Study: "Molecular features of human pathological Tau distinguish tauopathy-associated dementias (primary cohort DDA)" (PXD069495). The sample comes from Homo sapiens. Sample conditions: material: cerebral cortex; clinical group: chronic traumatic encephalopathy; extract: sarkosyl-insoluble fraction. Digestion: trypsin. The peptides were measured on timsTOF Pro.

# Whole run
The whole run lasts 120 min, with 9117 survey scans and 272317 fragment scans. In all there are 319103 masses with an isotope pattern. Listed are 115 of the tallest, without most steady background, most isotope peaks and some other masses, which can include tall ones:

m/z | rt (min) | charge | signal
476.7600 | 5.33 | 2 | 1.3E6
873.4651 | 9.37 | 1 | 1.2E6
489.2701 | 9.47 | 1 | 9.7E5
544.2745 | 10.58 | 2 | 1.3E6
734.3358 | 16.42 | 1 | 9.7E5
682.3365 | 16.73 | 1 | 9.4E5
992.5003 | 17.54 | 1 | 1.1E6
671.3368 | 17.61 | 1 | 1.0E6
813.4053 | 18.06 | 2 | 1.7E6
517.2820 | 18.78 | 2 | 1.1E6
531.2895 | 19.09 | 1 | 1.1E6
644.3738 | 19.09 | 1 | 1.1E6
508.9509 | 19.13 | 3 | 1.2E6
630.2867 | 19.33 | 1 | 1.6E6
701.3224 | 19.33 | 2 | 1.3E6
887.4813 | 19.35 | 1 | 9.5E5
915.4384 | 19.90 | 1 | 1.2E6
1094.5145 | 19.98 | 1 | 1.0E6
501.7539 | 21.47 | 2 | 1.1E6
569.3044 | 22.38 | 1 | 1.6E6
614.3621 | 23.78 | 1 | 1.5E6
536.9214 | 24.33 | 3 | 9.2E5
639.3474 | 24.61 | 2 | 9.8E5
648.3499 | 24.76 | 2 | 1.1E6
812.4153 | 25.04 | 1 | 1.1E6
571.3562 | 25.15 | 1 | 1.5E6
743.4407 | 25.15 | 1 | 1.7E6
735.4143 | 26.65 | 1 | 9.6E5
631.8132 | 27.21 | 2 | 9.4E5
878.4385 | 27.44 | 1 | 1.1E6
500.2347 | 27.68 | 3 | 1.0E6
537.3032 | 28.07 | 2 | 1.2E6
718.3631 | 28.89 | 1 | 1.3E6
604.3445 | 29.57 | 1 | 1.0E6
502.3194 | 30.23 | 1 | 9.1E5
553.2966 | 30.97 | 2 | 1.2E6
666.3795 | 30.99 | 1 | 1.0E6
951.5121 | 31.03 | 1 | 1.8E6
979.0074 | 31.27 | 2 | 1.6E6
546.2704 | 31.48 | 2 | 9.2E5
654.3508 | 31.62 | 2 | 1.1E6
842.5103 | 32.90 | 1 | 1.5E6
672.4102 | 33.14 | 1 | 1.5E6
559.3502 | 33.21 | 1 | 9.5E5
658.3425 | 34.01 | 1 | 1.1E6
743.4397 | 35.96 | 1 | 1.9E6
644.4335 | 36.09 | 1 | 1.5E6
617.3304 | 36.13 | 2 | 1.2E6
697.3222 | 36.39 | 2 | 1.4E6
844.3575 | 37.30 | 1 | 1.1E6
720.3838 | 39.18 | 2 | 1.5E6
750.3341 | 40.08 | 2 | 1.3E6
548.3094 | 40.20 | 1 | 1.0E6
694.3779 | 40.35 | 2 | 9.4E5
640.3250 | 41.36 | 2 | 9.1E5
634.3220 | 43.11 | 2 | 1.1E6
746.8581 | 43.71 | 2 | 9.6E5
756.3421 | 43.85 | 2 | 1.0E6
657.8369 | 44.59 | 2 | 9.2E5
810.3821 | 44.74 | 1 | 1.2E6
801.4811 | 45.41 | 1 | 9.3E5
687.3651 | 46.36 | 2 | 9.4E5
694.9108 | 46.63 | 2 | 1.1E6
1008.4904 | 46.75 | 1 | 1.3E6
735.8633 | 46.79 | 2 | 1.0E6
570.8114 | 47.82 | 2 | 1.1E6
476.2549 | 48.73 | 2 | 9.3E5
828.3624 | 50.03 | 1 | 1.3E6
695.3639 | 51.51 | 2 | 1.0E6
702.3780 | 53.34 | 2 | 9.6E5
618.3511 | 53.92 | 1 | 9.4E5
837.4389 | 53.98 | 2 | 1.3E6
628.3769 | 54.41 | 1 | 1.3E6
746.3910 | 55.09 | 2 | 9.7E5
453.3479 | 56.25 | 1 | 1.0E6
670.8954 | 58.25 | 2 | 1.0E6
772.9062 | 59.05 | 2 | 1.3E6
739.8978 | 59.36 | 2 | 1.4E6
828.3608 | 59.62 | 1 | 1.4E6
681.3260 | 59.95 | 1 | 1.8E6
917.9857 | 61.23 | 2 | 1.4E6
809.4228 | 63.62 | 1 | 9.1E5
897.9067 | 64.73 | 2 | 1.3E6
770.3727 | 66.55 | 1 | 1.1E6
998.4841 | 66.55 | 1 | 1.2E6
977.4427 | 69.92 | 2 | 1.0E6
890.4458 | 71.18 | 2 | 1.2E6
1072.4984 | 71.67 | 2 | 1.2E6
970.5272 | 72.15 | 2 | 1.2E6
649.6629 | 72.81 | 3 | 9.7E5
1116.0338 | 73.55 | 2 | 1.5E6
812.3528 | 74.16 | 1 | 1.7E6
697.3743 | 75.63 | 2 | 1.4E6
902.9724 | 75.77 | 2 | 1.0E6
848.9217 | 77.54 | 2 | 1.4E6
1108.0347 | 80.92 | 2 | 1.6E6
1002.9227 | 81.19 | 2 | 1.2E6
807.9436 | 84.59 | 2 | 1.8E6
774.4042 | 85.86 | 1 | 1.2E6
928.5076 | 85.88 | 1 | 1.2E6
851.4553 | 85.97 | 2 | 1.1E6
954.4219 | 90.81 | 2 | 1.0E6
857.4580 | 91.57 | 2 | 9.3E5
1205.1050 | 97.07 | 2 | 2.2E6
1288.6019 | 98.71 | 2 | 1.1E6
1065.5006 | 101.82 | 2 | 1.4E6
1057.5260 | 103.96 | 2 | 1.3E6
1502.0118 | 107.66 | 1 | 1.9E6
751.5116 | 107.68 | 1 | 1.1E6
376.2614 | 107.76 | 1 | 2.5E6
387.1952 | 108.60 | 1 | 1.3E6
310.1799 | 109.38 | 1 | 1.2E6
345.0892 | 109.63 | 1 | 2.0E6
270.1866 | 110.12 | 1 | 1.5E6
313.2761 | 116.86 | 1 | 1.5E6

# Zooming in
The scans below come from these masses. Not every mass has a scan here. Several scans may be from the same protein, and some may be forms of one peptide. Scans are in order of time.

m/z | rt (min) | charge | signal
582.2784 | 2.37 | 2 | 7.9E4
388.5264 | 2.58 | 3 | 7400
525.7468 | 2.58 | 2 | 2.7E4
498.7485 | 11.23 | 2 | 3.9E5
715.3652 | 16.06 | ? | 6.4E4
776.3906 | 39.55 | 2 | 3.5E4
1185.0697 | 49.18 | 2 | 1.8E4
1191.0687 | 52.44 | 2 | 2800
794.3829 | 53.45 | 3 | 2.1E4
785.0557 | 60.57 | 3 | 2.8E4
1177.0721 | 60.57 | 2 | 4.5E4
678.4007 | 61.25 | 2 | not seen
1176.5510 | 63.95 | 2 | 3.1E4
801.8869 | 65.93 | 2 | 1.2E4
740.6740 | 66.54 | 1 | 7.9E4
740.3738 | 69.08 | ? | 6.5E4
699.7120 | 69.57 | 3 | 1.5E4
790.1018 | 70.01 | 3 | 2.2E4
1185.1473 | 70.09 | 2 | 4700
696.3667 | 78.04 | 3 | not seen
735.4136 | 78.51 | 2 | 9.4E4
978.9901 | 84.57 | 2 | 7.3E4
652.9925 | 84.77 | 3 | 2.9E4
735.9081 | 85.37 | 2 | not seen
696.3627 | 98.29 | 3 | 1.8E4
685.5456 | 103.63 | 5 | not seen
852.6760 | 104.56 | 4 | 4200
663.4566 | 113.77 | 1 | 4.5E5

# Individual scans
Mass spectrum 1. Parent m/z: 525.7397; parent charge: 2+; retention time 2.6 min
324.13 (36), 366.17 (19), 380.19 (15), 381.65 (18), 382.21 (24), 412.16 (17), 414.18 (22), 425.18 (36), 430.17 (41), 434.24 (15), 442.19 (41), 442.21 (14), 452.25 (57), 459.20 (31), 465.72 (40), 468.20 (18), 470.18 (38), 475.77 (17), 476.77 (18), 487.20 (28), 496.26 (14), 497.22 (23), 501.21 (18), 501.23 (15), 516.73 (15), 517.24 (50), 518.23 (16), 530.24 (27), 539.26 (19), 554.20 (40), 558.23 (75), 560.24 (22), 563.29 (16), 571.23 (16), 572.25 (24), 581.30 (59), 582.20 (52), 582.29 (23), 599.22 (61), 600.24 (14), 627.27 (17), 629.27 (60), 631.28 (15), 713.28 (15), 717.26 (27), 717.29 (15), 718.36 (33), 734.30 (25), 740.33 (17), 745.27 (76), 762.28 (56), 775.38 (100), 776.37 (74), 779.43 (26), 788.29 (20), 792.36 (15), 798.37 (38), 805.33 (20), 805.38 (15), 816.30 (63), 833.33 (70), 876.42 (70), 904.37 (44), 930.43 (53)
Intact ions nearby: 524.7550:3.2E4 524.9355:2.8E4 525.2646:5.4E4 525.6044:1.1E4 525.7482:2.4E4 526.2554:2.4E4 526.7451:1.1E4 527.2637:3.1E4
What it could be:
#1 C(pam)TGHEYAAK - 0.99
Protein: Calcium/calmodulin-dependent protein kinase type II subunit beta (CAMK2B, Q13554)
What each peak is:
775.38	y7
833.33	b7
876.42	y8
599.22	b5
581.30	y5
452.25	y4
762.28	b6
904.37	b8
430.17	int. HEY
442.19	a4
470.18	b4
324.13	int. GHE
425.18	int. TGHE
718.36	y6
487.20	int. GHEY
734.30	a6
805.33	a7
381.65	b6^2
501.21	int. HEYA
412.16	int. HEY-H2O
563.29	y5-H2O
571.23	a5
516.73	prec-H2O^2
434.24	y4-H2O

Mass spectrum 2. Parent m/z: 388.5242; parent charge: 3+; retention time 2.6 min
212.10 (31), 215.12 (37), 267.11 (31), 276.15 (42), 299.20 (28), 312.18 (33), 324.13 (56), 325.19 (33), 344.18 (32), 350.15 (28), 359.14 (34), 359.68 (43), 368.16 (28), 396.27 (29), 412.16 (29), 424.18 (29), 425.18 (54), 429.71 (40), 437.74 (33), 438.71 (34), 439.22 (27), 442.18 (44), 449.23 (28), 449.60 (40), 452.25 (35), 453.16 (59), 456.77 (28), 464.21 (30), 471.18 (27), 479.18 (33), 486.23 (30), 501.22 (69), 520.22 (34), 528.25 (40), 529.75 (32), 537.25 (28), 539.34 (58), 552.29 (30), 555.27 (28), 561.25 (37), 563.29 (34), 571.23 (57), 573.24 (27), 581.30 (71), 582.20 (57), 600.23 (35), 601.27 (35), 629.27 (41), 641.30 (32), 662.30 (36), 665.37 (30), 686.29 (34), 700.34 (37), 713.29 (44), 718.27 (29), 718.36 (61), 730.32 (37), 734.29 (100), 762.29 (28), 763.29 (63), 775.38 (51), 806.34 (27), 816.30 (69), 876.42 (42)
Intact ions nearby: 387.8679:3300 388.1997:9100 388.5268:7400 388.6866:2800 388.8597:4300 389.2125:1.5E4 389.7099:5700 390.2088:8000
Compared with scan 1, this peptide measures about 113.09 Da heavier. Shared peaks include scan 1's y4, y5, y6, y7 and y8.
What it could be:
#1 LC(pam)TGHEYAAK - 0.98
Protein: Calcium/calmodulin-dependent protein kinase type II subunit beta (CAMK2B, Q13554)
What each peak is:
581.30	y5
718.36	y6
775.38	y7
359.68	y6^2
876.42	y8
429.71	y8-H2O^2
700.34	y6-H2O
452.25	y4
438.71	y8^2
563.29	y5-H2O

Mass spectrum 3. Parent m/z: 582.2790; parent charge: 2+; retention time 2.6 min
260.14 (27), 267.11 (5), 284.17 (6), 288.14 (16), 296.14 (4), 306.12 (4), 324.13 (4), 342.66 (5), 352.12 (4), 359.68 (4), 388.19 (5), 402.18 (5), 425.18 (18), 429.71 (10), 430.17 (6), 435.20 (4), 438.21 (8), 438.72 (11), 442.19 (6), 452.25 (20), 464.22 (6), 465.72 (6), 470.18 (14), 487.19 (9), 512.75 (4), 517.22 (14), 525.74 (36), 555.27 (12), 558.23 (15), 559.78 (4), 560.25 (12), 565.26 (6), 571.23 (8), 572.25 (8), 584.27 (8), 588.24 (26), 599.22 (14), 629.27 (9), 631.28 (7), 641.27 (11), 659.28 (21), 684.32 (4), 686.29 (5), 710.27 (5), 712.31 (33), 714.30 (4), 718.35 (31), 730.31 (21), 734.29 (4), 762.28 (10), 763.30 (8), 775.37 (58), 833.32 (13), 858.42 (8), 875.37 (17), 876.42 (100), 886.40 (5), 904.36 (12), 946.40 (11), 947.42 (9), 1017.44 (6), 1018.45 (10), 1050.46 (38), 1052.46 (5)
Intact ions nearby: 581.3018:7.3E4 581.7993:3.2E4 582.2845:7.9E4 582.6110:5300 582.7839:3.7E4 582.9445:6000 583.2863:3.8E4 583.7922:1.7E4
The same neutral mass as scan 2, in a different charge state and at about the same time. The peaks in common include scan 2's y4, y6, y6^2, y7, y8 and y8^2.
What it could be:
#1 LC(pam)TGHEYAAK - 0.99
Protein: Calcium/calmodulin-dependent protein kinase type II subunit beta (CAMK2B, Q13554)
What each peak is:
876.42	y8
775.37	y7
1050.46	y9
525.74	y9^2
712.31	b6
718.35	y6
260.14	a2
452.25	y4
425.18	int. TGHE
875.37	b7
288.14	b2
517.22	y9-NH3^2
470.18	int. C(pam)TGH
946.40	b8
438.72	y8^2
429.71	y8-H2O^2
487.19	int. GHEY
858.42	y8-H2O
1017.44	b9
565.26	b5-H2O
430.17	int. HEY
388.19	y7^2
267.11	int. HE
296.14	int. TGH
306.12	int. GHE-H2O
324.13	int. GHE
684.32	a6
359.68	y6^2

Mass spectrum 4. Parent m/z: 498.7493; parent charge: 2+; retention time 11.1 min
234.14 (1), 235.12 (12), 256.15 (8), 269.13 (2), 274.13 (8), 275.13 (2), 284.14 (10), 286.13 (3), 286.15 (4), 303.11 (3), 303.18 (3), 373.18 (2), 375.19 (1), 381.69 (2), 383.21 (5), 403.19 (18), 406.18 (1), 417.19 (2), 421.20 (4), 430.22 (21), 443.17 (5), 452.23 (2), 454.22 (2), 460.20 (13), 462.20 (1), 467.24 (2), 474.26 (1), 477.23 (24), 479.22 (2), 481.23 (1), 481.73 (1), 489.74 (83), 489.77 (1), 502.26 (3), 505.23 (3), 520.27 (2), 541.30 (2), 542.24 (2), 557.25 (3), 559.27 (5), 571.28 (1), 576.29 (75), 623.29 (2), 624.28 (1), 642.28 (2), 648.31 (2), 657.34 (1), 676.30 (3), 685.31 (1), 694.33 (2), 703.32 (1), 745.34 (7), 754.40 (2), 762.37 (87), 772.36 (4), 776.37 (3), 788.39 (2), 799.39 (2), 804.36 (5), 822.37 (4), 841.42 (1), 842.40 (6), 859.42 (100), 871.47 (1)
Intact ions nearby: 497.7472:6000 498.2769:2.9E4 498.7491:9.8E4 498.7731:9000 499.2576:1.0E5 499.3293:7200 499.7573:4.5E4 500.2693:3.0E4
What it could be:
#1 HPWVC(pam)QR - 0.99
Protein: Calcium/calmodulin-dependent protein kinase type II subunit beta (CAMK2B, Q13554) (or a close relative)
What each peak is:
859.42	y6
762.37	y5
489.74	prec-H2O^2
576.29	y4
477.23	y3
430.22	y6^2
403.19	b3-H2O
460.20	y3-NH3
235.12	b2
284.14	int. PW
256.15	int. PW-CO
745.34	y5-NH3
842.40	y6-NH3
559.27	y4-NH3
383.21	int. PWV
804.36	b6-H2O
286.15	y2-NH3
822.37	b6
421.20	b3
303.11	int. C(pam)Q
557.25	int. PWVC(pam)
303.18	y2
676.30	b5-H2O
502.26	b4-H2O
381.69	y5^2
373.18	y5-NH3^2
520.27	b4

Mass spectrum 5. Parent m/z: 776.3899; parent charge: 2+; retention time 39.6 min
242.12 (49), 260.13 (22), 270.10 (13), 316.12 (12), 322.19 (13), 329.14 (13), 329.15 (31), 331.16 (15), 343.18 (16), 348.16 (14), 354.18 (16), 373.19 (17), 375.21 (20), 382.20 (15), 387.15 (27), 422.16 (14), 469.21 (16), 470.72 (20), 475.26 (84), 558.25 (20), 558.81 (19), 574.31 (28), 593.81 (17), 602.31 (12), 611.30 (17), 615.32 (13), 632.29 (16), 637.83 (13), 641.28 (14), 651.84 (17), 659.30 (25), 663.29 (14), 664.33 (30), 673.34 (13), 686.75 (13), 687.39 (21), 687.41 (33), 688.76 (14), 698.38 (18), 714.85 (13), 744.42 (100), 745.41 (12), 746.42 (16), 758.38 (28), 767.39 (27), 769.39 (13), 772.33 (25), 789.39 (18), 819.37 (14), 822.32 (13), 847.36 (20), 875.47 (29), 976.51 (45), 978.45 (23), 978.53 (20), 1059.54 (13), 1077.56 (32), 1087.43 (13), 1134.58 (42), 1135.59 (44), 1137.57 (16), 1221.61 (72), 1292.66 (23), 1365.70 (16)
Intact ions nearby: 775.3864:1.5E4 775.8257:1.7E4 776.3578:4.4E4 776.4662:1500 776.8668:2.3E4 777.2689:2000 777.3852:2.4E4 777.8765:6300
What it could be:
#1 STAASGTTMGLVEQAK - 0.99
Protein: Calcium/calmodulin-dependent protein kinase type II subunit beta (CAMK2B, Q13554)
What each peak is:
744.42	y7
475.26	y4
1221.61	y12
976.51	y9
1135.59	y11 13C
1134.58	y11
687.41	y6
1077.56	y10
875.47	y8
574.31	y5
767.39	prec-H2O^2
659.30	b8-H2O
978.45	b11
1292.66	y13
260.13	b3
558.25	b7-H2O
847.36	b10-H2O
331.16	b4
673.34	y14-H2O^2
637.83	y13-H2O^2
1059.54	y10-H2O
602.31	y12-H2O^2

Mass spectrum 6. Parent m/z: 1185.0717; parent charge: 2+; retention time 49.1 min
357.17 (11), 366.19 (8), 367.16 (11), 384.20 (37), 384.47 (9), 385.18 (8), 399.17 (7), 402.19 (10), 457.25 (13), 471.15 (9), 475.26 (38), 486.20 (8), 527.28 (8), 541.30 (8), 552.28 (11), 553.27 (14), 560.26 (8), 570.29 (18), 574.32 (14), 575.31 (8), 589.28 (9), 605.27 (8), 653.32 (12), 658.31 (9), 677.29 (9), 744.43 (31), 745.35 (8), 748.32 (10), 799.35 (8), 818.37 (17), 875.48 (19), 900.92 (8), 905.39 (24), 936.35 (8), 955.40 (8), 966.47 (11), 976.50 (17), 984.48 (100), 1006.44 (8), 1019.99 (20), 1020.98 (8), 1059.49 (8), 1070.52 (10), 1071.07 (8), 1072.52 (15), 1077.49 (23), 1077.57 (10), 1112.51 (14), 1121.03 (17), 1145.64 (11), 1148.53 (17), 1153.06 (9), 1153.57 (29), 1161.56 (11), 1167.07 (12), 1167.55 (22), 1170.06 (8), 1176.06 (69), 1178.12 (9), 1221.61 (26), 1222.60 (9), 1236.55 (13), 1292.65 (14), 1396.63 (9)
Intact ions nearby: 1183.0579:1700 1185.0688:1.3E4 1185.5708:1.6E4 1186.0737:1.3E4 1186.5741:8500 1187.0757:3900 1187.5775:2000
Against scan 5, this peptide measures about 817.36 Da heavier. Shared peaks include that scan's y4, y5, y7, y8, y9, y10, y12 and y13. Moved by the same mass: that scan's b3 to 1077.49 (b11 here), b4 to 1148.53 (b12 here).
What it could be:
#1 QTTAPATM(ox)STAASGTTMGLVEQAK - 0.99
Protein: Calcium/calmodulin-dependent protein kinase type II subunit beta (CAMK2B, Q13554)
What each peak is:
984.48	y20^2
1176.06	prec-H2O^2
475.26	y4
744.43	y7
1221.61	y12
905.39	b9
1077.49	b11
1019.99	y21^2
875.48	y8
570.29	b6
976.50	y9
1121.03	y23^2
1148.53	b12
818.37	b8
574.32	y5
1112.51	y23-NH3^2
1292.65	y13
553.27	b6-NH3
653.32	b7-H2O
552.28	b6-H2O
402.19	b4
1070.52	y22^2
1077.57	y10
1059.49	b11-H2O
1006.44	b10

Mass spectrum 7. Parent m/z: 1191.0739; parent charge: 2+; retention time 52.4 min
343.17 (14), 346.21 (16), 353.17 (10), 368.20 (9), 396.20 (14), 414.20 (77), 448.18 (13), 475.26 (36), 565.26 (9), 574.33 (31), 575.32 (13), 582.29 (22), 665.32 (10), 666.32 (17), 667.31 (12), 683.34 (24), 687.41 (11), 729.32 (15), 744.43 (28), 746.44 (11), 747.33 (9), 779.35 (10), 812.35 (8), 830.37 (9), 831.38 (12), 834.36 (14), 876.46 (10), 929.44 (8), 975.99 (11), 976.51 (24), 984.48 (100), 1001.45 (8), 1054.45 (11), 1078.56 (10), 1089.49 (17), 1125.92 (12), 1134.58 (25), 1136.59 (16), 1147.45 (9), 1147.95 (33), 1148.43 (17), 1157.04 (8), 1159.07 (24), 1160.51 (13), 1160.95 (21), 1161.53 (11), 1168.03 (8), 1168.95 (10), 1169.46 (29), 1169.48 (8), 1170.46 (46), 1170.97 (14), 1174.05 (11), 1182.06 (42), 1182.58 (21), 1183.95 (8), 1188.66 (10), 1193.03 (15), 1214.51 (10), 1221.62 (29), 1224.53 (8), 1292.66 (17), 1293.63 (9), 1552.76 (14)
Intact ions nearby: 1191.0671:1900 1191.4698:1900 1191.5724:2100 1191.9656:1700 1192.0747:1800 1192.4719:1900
What it could be:
#1 (fo)-QTTAPATMSTAASGTTMGLVEQAK - 0.35
Protein: Calcium/calmodulin-dependent protein kinase type II subunit beta (CAMK2B, Q13554), if the peptide is right
What each peak is:
1182.06	prec-H2O^2
475.26	y4
574.33	y5
1221.62	y12
744.43	y7
1134.58	y11
976.51	y9
1182.58	prec-NH3^2
1089.49	b11
1292.66	y13
346.21	y3
1160.51	b12
687.41	y6
830.37	b8
812.35	b8-H2O

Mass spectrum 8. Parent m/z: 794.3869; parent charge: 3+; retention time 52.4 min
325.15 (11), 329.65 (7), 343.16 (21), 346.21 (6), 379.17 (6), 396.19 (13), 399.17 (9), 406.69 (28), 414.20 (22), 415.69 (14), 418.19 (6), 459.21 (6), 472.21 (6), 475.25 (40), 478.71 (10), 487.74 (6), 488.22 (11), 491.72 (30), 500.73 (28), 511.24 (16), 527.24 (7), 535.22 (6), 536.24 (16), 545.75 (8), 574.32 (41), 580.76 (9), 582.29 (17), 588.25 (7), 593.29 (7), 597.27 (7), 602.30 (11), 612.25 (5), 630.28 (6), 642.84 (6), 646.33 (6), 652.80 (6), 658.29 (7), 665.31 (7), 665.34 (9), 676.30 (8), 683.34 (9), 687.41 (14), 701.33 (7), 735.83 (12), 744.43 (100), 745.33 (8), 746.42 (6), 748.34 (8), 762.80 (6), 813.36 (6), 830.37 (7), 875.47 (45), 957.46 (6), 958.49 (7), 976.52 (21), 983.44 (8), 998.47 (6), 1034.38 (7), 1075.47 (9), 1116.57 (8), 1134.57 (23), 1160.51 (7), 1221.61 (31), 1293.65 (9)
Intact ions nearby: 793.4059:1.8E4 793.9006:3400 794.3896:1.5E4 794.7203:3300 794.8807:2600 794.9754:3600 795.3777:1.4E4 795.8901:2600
What it could be:
#1 (fo)-QTTAPATMSTAASGTTMGLVEQAK - 0.30
Protein: Calcium/calmodulin-dependent protein kinase type II subunit beta (CAMK2B, Q13554), if the peptide is right
What each peak is:
744.43	y7
875.47	y8
574.32	y5
475.25	y4
1221.61	y12
1134.57	y11
976.52	y9
687.41	y6
602.30	y12-H2O^2
488.22	int. PATMS
1116.57	y11-H2O
830.37	b8
958.49	y9-H2O
527.24	b5
1160.51	b12
346.21	y3
813.36	b8-NH3

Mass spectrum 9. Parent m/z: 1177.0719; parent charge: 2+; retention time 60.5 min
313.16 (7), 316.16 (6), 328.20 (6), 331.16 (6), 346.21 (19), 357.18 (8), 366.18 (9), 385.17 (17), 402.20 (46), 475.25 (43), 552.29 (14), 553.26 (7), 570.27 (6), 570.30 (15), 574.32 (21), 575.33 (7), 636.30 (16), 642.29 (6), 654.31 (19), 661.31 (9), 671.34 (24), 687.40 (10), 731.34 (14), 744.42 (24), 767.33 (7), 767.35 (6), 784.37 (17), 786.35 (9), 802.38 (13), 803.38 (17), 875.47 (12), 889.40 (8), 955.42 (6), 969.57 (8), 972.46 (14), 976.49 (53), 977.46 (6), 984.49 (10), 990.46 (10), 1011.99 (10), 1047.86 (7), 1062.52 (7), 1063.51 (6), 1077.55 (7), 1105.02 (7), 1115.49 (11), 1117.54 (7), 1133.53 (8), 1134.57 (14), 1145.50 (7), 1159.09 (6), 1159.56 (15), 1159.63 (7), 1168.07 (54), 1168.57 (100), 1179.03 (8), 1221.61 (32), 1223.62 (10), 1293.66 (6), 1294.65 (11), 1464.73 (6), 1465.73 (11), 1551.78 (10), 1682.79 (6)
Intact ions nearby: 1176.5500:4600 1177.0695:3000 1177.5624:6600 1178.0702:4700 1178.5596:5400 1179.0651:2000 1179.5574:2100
Relative to scan 6, the neutral mass is about 16.00 Da lighter. The peaks in common include that scan's b4, b6, y4, y5, y7, y8, y10 and y12. Moved by the same mass, divided by the ion's charge: that scan's b8 to 802.38, b9 to 889.40, y20^2 to 976.49, y21^2 to 1011.99, y22^2 to 1062.52.
What it could be:
#1 QTTAPATMSTAASGTTMGLVEQAK - 0.99
Protein: Calcium/calmodulin-dependent protein kinase type II subunit beta (CAMK2B, Q13554)
What each peak is:
1168.57	prec-NH3^2
1168.07	prec-H2O^2
976.49	y20^2
402.20	b4
475.25	y4
1221.61	y12
744.42	y7
671.34	b7
574.32	y5
654.31	b7-NH3
346.21	y3
784.37	b8-H2O
385.17	b4-NH3
570.30	b6
1134.57	y11
972.46	b10-H2O
802.38	b8
875.47	y8
1115.49	b12-NH3
1465.73	y15 13C
1551.78	y16
687.40	y6
1011.99	y21^2
990.46	b10
889.40	b9
357.18	int. VEQ
1062.52	y22^2
313.16	b3-H2O
553.26	b6-NH3
1117.54	y11-NH3
1077.55	y10
328.20	y3-H2O
331.16	b3
1464.73	y15
1682.79	y17

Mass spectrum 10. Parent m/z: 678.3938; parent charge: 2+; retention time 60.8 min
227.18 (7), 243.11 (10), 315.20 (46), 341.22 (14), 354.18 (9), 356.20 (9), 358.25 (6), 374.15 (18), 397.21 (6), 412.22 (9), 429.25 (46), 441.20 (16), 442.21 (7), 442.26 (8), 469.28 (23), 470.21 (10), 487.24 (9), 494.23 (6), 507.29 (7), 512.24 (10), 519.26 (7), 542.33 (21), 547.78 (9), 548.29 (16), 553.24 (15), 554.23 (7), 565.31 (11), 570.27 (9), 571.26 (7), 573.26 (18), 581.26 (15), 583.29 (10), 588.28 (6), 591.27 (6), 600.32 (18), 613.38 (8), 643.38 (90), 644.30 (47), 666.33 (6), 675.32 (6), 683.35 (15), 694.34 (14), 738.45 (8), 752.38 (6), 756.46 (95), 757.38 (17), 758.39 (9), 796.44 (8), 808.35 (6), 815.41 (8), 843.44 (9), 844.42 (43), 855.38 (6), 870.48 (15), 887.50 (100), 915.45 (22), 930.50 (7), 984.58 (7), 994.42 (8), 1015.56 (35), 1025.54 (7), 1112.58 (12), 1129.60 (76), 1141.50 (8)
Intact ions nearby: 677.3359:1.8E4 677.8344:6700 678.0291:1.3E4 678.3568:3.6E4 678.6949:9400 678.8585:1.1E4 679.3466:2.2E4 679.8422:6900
What it could be:
#1 LINQMLTINPAK - 0.99
Protein: Calcium/calmodulin-dependent protein kinase type II subunit beta (CAMK2B, Q13554) (or a close relative)
What each peak is:
887.50	y8
756.46	y7
643.38	y6
1129.60	y10
429.25	y4
315.20	y3
1015.56	y9
469.28	b4
542.33	y5
374.15	int. NQM
600.32	b5
870.48	y8-NH3
341.22	b3
1112.58	y10-NH3
565.31	y10^2
243.11	int. NQ
583.29	b5-NH3
412.22	y4-NH3
487.24	int. INQM
356.20	int. INQ
796.44	b7-H2O
738.45	y7-H2O
442.26	int. LTIN
227.18	b2

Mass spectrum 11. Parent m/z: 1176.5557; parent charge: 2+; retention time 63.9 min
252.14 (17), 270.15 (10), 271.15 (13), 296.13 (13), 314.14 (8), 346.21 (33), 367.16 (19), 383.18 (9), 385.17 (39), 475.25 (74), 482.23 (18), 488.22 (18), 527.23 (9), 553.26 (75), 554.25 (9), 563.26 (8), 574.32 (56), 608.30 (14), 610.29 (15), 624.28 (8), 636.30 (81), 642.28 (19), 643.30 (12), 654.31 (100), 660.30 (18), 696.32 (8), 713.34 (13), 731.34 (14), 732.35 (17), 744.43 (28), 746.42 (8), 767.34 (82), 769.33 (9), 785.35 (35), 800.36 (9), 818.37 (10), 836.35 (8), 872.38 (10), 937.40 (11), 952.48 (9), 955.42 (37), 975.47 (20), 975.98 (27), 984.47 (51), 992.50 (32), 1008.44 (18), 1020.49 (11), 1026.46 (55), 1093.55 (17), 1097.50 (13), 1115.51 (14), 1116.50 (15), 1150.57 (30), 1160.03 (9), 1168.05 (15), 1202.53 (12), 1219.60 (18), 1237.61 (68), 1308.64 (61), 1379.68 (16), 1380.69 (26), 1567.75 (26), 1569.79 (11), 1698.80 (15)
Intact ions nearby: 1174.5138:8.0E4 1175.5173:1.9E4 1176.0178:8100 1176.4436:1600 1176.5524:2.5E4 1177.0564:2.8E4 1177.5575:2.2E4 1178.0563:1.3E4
Relative to scan 6, this peptide measures about 17.03 Da lighter. The peaks in common include scan 6's y4, y5, y7 and y20^2. Moved by the same mass: that scan's b4 to 385.17, b6 to 553.26.
What it could be:
#1 (pyro)-QTTAPATMSTAASGTTM(ox)GLVEQAK - 0.99
Protein: Calcium/calmodulin-dependent protein kinase type II subunit beta (CAMK2B, Q13554)
What each peak is:
654.31	b7
767.34	b8-H2O
636.30	b7-H2O
553.26	b6
475.25	y4
1237.61	y12
1308.64	y13
574.32	y5
1026.46	b11-H2O
984.47	y20^2
385.17	b4
955.42	b10-H2O
785.35	b8
346.21	y3
992.50	y9
1150.57	y11
744.43	y7
975.98	y20-NH3^2
1567.75	y16
1380.69	y14 13C
975.47	y9-NH3
367.16	b4-H2O
488.22	int. PATMS
482.23	b5
1219.60	y12-H2O
1093.55	y10
732.35	y15-NH3^2
1379.68	y14
1168.05	prec-NH3^2
1698.80	y17
1115.51	b12
1097.50	b12-H2O
296.13	b3-H2O
1202.53	b13
872.38	b9
952.48	y20-CH4SO^2
314.14	b3

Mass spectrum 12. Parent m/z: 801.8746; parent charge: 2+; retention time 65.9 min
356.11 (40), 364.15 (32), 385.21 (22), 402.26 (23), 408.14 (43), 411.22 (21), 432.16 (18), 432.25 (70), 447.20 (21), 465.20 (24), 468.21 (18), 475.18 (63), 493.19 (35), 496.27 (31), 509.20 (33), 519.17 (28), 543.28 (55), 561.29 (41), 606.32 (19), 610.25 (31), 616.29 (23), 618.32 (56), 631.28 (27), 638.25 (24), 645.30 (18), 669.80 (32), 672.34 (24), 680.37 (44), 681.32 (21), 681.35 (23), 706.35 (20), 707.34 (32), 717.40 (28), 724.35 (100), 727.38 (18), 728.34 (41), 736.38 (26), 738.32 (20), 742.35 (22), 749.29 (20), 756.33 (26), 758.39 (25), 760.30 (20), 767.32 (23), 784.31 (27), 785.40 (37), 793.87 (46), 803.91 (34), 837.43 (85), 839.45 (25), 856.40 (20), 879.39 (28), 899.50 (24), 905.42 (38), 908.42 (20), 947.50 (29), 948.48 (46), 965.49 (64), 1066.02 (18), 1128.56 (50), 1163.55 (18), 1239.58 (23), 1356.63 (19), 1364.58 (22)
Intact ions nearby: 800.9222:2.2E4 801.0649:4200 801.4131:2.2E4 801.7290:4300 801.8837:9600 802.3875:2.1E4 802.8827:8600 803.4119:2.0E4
What it could be:
#1 FTDE(-h2o)YQLYEDIGK - 0.70
#2 FT(-h2o)DEYQLYEDIGK - 0.15
#3 FTD(-h2o)EYQLYEDIGK - 0.05
Localization is not certain.
Protein: Calcium/calmodulin-dependent protein kinase type II subunit beta (CAMK2B, Q13554)
What each peak is for the leading candidate:
724.35	y6
837.43	y7
432.25	y4
965.49	y8
475.18	b4
543.28	y5-H2O
1128.56	y9
948.48	y8-NH3
408.14	int. YED
728.34	y12^2
561.29	y5
364.15	b3
610.25	a5
947.50	y8-H2O
879.39	b7
638.25	b5
1239.58	y10
706.35	y6-H2O
749.29	b6-NH3

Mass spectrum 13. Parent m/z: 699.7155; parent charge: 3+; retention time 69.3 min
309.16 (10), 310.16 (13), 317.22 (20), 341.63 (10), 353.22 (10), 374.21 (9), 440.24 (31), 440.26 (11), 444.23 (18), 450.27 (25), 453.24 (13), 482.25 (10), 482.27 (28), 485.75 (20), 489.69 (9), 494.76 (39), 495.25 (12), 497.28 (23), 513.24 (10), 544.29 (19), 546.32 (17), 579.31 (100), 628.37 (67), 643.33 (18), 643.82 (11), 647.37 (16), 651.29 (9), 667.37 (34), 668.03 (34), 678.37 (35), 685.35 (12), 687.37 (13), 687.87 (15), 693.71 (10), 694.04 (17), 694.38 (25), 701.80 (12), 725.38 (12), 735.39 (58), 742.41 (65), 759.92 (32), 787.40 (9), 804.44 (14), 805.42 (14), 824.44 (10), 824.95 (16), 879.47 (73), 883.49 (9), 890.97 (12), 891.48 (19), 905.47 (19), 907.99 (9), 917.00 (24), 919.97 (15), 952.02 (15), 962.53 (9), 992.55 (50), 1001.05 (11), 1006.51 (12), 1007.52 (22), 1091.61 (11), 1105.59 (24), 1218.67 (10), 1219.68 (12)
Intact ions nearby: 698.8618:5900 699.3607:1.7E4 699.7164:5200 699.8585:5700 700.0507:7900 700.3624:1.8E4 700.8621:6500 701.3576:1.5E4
What it could be:
#1 PPAALEPQTTVIHNPVDGIK - 0.99
Protein: Calcium/calmodulin-dependent protein kinase type II subunit beta (CAMK2B, Q13554)
What each peak is:
579.31	b6
879.47	y8
628.37	y6
742.41	y7
735.39	b14^2
992.55	y9
678.37	b13^2
667.37	y19^3
759.92	y14^2
440.24	y8^2
450.27	b5
694.38	prec-NH3^3 13C
1105.59	b11
317.22	y3
905.47	b9
694.04	prec-NH3^3
546.32	y10^2
824.95	b16-NH3^2
647.37	y12^2
952.02	y18^2
804.44	b8
1006.51	b10
1219.68	b12 13C
890.97	b17^2
725.38	y7-NH3
1091.61	y10
353.22	int. PAAL
824.44	y15^2
693.71	prec-H2O^3
1218.67	b12
787.40	b8-NH3
907.99	y17-NH3^2

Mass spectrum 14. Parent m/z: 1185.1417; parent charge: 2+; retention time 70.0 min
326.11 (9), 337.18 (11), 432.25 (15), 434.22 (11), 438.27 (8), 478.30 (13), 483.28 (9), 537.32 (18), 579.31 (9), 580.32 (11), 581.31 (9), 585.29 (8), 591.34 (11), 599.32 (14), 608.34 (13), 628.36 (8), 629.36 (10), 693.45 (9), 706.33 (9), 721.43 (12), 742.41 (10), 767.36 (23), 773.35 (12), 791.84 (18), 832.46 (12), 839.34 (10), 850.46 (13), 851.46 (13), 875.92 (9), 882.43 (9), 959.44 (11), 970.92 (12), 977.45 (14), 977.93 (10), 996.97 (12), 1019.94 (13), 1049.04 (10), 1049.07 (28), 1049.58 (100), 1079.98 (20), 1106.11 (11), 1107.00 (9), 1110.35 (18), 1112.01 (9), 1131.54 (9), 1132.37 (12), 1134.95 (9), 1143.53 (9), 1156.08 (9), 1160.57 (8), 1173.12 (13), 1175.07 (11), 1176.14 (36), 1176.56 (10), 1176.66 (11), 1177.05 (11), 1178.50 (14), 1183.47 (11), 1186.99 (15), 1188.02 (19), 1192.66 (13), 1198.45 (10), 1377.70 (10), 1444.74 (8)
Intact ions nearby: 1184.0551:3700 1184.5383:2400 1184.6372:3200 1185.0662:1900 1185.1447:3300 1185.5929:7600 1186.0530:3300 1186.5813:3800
What it could be:
#1 GTLPPAALEPQTTVIHNPVDGIK as its M+1 isotope - 0.65
#2 GTLPPAALEPQ(deam)TTVIHNPVDGIK - 0.15
A deamidated peptide is hard to tell from a heavier isotope of the unmodified one.
Protein: Calcium/calmodulin-dependent protein kinase type II subunit beta (CAMK2B, Q13554)
What each peak is for the leading candidate:
1049.58	y20^2 13C
1176.14	prec-NH3^2
1049.07	y20^2
432.25	y4
608.34	b7
850.46	b9
1192.66	y11
721.43	b8
832.46	b9-H2O
629.36	y6 13C
742.41	y7
628.36	y6

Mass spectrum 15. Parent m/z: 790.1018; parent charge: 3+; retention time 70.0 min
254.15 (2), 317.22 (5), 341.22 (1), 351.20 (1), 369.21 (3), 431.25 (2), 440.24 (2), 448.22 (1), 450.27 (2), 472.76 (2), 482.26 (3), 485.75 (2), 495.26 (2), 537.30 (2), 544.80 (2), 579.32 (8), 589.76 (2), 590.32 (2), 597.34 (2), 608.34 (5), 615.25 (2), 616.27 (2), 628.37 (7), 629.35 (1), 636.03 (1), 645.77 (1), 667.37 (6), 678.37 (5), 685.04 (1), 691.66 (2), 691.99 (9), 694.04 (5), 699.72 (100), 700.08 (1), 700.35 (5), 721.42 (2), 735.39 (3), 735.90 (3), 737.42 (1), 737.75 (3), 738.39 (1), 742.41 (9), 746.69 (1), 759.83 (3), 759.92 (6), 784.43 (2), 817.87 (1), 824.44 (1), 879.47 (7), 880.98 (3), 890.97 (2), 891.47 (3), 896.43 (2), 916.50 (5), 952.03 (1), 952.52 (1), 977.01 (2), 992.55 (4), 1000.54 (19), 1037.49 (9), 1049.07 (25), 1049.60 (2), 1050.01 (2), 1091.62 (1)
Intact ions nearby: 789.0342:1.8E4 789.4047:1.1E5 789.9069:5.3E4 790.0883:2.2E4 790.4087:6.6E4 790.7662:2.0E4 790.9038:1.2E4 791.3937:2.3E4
Compared with scan 13, this peptide measures about 271.16 Da heavier. Shared peaks include scan 13's y6, y7, y8, y8^2, y9, y10, y14^2 and y15^2. Moved by the same mass: that scan's b5 to 721.42 (b8 here).
What it could be:
#1 GTLPPAALEPQTTVIHNPVDGIK - 0.99
Protein: Calcium/calmodulin-dependent protein kinase type II subunit beta (CAMK2B, Q13554)
What each peak is:
699.72	y20^3
1049.07	y20^2
1000.54	y19^2
742.41	y7
579.32	int. PPAALE
879.47	y8
628.37	y6
759.92	y14^2
916.50	y17^2
317.22	y3
608.34	b7
992.55	y9
880.98	y16^2
369.21	b4
254.15	b3-H2O
590.32	b7-H2O
440.24	y8^2
784.43	prec-NH3^3
537.30	b6
721.42	b8
450.27	int. PPAAL
824.44	y15^2
341.22	a4
351.20	b4-H2O
1091.62	y10

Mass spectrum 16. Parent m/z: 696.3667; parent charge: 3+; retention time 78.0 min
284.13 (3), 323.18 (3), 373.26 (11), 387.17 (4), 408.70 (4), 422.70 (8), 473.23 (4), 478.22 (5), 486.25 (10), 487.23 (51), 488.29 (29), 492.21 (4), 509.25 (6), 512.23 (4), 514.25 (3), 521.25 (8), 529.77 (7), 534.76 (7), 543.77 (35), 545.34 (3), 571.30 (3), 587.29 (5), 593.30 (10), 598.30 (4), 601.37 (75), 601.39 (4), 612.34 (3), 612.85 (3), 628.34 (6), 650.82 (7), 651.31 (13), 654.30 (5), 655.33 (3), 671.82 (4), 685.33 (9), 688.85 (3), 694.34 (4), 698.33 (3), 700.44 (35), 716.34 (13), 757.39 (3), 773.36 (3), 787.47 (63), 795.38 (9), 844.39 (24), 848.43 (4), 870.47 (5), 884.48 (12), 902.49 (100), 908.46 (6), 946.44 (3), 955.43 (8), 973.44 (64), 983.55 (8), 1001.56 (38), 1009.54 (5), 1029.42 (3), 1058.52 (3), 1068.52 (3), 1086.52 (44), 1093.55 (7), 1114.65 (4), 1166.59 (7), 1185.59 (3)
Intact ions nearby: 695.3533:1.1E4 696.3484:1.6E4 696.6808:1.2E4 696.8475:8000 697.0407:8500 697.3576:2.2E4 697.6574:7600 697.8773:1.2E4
What it could be: no peptide assigned

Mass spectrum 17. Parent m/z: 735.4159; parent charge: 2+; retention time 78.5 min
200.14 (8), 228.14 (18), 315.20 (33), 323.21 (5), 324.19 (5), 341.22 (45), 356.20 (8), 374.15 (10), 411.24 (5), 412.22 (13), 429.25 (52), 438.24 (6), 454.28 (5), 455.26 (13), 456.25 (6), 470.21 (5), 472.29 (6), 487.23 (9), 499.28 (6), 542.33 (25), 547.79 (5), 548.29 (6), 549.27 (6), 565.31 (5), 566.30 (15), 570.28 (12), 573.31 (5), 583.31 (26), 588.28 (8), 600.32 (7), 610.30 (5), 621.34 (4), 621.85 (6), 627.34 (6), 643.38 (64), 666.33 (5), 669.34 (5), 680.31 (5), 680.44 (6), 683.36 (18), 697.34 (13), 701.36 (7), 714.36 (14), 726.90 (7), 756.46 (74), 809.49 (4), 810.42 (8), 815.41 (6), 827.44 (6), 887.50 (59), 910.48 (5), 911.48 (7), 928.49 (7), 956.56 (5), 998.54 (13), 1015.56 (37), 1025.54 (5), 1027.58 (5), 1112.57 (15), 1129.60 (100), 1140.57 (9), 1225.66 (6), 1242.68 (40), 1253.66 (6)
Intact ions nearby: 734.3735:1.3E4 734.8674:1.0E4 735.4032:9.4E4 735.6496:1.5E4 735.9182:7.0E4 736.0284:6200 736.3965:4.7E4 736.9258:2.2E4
Compared with scan 10, this peptide measures about 114.04 Da heavier. Recurring here: scan 10's y4, y5, y6, y7, y8, y9, y10 and y10^2. Shifted by that mass: that scan's b2 to 341.22 (b3 here), b3 to 455.26 (b4 here), b4 to 583.31 (b5 here), b5 to 714.36 (b6 here).
What it could be:
#1 NLINQMLTINPAK - 0.99
Protein: Calcium/calmodulin-dependent protein kinase type II subunit beta (CAMK2B, Q13554) (or a close relative)
What each peak is:
1129.60	y10
756.46	y7
643.38	y6
887.50	y8
429.25	y4
341.22	b3
1242.68	y11
1015.56	y9
315.20	y3
583.31	b5
542.33	y5
228.14	b2
1112.57	y10-NH3
566.30	b5-NH3
714.36	b6
412.22	y4-NH3
455.26	b4
697.34	b6-NH3
998.54	y9-NH3
374.15	int. NQM
487.23	int. INQM
200.14	a2
810.42	b7-NH3
928.49	b8
726.90	prec-NH3^2
621.85	y11^2
438.24	b4-NH3
499.28	y9-H2O^2
1225.66	y11-NH3
827.44	b7
411.24	y4-H2O
910.48	b8-H2O
324.19	b3-NH3
565.31	y10^2
323.21	b3-H2O

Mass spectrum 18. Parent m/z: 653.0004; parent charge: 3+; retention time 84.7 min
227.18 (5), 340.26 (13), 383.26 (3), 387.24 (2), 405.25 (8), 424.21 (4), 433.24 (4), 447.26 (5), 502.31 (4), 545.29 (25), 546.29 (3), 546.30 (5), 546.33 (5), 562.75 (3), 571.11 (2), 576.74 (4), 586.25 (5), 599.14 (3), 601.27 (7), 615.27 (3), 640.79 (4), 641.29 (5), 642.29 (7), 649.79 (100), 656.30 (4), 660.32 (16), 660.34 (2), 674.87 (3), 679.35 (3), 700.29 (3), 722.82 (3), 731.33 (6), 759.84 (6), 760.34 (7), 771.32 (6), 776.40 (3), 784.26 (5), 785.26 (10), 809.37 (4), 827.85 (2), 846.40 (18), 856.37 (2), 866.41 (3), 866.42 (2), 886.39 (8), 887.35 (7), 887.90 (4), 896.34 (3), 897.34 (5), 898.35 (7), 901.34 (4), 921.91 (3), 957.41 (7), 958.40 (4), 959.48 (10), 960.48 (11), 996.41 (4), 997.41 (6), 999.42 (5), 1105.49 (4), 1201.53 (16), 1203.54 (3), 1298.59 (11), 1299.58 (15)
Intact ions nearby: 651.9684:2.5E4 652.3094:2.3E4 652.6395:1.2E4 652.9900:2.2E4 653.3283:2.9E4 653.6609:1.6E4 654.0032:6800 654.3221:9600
What it could be:
#1 ILLVGYPPFWDEDQHK - 0.99
Protein: Calcium/calmodulin-dependent protein kinase type II subunit beta (CAMK2B, Q13554) (or a close relative)
What each peak is:
649.79	y10^2
1201.53	y9
1299.58	y10 13C
340.26	b3
1298.59	y10
601.27	y9^2
760.34	y12^2 13C
957.41	y7
731.33	y11^2
759.84	y12^2
771.32	y6
227.18	b2
641.29	y10-NH3^2
656.30	y5
809.37	y13^2
433.24	int. LVGY
640.79	y10-H2O^2
383.26	int. LLVG
722.82	y11-NH3^2

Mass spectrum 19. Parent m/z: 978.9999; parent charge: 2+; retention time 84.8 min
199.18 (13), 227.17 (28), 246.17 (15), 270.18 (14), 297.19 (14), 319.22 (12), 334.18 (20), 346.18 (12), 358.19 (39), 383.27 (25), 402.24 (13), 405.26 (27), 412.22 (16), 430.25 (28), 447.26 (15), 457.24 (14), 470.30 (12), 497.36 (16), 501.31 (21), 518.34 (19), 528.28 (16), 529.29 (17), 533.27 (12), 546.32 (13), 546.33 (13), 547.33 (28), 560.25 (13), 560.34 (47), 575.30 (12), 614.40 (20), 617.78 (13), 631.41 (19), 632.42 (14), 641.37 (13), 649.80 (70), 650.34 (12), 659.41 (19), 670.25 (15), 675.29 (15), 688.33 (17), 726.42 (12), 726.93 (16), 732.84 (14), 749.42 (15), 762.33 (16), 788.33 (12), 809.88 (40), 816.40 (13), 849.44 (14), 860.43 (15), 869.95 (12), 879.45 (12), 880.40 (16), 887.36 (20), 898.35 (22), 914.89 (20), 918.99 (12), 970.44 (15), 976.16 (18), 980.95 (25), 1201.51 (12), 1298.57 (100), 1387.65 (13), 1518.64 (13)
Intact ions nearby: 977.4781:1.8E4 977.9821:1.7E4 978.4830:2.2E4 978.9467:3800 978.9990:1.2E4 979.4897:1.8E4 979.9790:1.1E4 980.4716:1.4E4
What it could be:
#1 ILLVGYPPFWDEDQHK - 0.50
Protein: Calcium/calmodulin-dependent protein kinase type II subunit beta (CAMK2B, Q13554) (or a close relative), if the peptide is right
What each peak is:
1298.57	y10
649.80	y10^2
227.17	b2
383.27	int. LLVG
659.41	b6
631.41	a6
270.18	int. LVG
199.18	a2
1518.64	y12
1201.51	y9

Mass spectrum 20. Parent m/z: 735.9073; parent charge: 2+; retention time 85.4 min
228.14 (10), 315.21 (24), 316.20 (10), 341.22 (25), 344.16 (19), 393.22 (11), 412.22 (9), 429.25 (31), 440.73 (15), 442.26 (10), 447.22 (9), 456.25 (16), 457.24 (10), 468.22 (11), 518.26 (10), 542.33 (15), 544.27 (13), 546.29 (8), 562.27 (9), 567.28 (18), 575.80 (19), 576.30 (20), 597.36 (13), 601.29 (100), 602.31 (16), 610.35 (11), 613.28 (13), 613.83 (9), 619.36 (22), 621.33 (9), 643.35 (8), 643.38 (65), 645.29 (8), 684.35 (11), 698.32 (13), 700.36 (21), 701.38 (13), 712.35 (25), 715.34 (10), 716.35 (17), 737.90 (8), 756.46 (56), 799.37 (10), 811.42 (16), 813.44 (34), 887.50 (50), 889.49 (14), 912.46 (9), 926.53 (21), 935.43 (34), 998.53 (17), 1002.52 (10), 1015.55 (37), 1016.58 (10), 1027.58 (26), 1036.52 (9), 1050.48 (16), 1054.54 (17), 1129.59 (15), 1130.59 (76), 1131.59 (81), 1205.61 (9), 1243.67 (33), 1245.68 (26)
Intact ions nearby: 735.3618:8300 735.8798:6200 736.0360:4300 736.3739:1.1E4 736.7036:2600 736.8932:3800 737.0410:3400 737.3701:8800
Relative to scan 17, this peptide measures about 0.98 Da heavier. Recurring here: scan 17's b3, y3, y4, y5, y6, y7, y8 and y9. Moved by the same mass: that scan's b4 to 456.25, b6 to 715.34, y10 to 1130.59, y11 to 1243.67.
What it could be:
#1 NLIN(deam)QMLTINPAK - 0.99
Protein: Calcium/calmodulin-dependent protein kinase type II subunit beta (CAMK2B, Q13554) (or a close relative)
What each peak is:
1131.59	y10 13C
1130.59	y10
643.38	y6
756.46	y7
887.50	y8
1015.55	y9
1243.67	y11
429.25	y4
341.22	b3
315.21	y3
567.28	b5-NH3
998.53	y9-NH3
811.42	b7-NH3
456.25	b4
542.33	y5
698.32	b6-NH3
715.34	b6
228.14	b2
912.46	b8-NH3
613.83	y11-NH3^2
412.22	y4-NH3

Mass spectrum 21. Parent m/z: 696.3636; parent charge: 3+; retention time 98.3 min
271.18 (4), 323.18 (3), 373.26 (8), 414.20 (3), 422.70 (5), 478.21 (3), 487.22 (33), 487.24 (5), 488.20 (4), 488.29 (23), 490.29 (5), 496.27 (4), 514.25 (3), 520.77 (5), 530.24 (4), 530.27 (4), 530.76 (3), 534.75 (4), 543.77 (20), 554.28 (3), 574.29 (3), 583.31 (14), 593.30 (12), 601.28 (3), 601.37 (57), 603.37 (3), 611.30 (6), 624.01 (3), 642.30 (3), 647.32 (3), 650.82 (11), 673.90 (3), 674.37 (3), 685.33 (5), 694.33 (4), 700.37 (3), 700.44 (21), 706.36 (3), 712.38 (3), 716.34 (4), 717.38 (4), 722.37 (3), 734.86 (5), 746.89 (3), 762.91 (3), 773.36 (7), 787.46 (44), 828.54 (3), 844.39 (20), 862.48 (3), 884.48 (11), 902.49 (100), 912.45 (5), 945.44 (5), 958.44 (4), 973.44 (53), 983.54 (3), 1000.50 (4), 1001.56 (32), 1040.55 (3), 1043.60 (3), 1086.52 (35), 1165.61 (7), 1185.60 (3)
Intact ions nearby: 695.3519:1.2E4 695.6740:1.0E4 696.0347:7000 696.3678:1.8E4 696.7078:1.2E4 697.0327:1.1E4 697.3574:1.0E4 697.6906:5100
What it could be: unidentified

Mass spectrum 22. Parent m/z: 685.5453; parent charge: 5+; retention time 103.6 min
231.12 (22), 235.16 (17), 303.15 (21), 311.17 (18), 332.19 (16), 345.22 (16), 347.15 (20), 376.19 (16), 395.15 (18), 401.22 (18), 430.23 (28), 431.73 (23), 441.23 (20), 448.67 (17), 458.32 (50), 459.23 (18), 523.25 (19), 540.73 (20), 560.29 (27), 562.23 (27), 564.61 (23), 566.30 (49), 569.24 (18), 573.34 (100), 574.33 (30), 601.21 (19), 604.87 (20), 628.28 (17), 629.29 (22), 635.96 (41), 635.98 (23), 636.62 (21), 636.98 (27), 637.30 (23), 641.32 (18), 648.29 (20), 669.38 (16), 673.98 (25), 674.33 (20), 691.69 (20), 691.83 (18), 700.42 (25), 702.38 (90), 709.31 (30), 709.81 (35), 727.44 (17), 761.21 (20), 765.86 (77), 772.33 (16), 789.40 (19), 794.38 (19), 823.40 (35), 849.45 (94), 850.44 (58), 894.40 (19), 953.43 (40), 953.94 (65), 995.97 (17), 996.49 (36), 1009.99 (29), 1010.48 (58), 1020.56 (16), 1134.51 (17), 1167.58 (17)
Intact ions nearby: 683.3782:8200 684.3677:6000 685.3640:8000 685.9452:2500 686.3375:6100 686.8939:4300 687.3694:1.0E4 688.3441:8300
What it could be:
#1 LHDSISEEGFH(ox)YLVFDLVTGGELFEDIVAR - 0.30
Protein: Calcium/calmodulin-dependent protein kinase type II subunit beta (CAMK2B, Q13554) (or a close relative), if the peptide is right
What each peak is:
573.34	y5
849.45	y7
702.38	y6
953.94	b16^2 13C
1010.48	b17^2 13C
566.30	b5
635.96	b16^3
953.43	b16^2
1009.99	b17^2
376.19	int. FDL
345.22	y3

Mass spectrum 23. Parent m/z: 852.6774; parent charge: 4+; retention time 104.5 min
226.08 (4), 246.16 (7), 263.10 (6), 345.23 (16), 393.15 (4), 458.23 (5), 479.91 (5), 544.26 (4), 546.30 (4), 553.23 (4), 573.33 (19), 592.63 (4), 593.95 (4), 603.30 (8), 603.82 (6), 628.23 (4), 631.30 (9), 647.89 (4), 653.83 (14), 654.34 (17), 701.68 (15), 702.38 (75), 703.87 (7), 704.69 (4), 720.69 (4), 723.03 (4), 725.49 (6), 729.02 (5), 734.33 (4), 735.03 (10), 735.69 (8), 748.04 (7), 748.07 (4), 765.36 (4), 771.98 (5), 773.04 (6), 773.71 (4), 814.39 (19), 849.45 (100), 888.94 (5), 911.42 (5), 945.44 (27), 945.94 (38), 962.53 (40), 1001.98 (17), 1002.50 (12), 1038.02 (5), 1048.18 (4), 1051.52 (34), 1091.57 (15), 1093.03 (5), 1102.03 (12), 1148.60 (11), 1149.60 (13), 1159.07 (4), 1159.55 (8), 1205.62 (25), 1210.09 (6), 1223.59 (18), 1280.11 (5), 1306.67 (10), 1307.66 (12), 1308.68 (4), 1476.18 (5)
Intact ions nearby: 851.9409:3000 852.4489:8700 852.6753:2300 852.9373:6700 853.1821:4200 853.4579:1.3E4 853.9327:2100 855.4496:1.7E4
What it could be:
#1 LHDSISEEGFHYLVFDLVTGGELFEDIVAR - 0.90
Protein: Calcium/calmodulin-dependent protein kinase type II subunit beta (CAMK2B, Q13554) (or a close relative)
What each peak is:
849.45	y7
702.38	y6
962.53	y8
945.94	b16^2 13C
1051.52	b18^2
945.44	b16^2
1205.62	y11
573.33	y5
814.39	b14^2
1223.59	b22^2
654.34	y12^2 13C
1001.98	b17^2
345.23	y3
1091.57	y9
653.83	y12^2
1149.60	y10 13C
1102.03	b19^2
1307.66	y12 13C
1148.60	y10
735.03	b19^3
1306.67	y12
603.30	y11^2
246.16	y2
263.10	int. FD
773.04	b21^3
1093.03	b19-H2O^2
911.42	b8
1280.11	b23^2
1159.07	b21^2
546.30	y9^2

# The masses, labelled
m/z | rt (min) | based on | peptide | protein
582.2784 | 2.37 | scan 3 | LC(pam)TGHEYAAK | CAMK2B
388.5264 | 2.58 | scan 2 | LC(pam)TGHEYAAK | CAMK2B
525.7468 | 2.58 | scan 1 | C(pam)TGHEYAAK | CAMK2B
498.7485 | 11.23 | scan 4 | HPWVC(pam)QR | CAMK2B (or a close relative)
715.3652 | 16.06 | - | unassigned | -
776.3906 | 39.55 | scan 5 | STAASGTTMGLVEQAK | CAMK2B
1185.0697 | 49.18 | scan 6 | QTTAPATM(ox)STAASGTTMGLVEQAK | CAMK2B
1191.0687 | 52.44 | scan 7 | (fo)-QTTAPATMSTAASGTTMGLVEQAK (only a guess) | CAMK2B, if the peptide is right
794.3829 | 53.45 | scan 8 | (fo)-QTTAPATMSTAASGTTMGLVEQAK (only a guess) | CAMK2B, if the peptide is right
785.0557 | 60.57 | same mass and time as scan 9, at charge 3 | QTTAPATMSTAASGTTMGLVEQAK | CAMK2B
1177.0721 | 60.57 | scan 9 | QTTAPATMSTAASGTTMGLVEQAK | CAMK2B
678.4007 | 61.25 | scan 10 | LINQMLTINPAK | CAMK2B (or a close relative)
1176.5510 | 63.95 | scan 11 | (pyro)-QTTAPATMSTAASGTTM(ox)GLVEQAK | CAMK2B
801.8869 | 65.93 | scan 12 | FTDE(-h2o)YQLYEDIGK (site uncertain) | CAMK2B
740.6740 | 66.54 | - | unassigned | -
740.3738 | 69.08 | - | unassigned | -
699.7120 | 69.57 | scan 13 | PPAALEPQTTVIHNPVDGIK | CAMK2B
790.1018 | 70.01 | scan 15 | GTLPPAALEPQTTVIHNPVDGIK | CAMK2B
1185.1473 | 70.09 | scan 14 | GTLPPAALEPQTTVIHNPVDGIK as its M+1 isotope (uncertain) | CAMK2B
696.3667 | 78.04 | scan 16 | unassigned | -
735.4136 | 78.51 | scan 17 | NLINQMLTINPAK | CAMK2B (or a close relative)
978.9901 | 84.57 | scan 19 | ILLVGYPPFWDEDQHK (only a guess) | CAMK2B (or a close relative), if the peptide is right
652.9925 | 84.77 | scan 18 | ILLVGYPPFWDEDQHK | CAMK2B (or a close relative)
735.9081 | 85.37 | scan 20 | NLIN(deam)QMLTINPAK | CAMK2B (or a close relative)
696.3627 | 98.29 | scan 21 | unassigned | -
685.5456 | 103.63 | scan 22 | LHDSISEEGFH(ox)YLVFDLVTGGELFEDIVAR (only a guess) | CAMK2B (or a close relative), if the peptide is right
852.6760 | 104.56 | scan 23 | LHDSISEEGFHYLVFDLVTGGELFEDIVAR | CAMK2B (or a close relative)
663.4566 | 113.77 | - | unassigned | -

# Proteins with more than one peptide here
- Scans 1, 2, 3, 4, 5, 6, 9, 10, 11, 12, 13, 14, 15, 17, 18, 20 and 23: 12 peptides of Calcium/calmodulin-dependent protein kinase type II subunit beta (CAMK2B, Q13554). These scans cover residues 10-22, 34-43, 76-105, 206-221, 247-259, 269-275, 319-342 and 370-392 of its 666 residues. 5 of the peptides could also come from a close relative. Scans 7, 8, 19 and 22 may belong here too.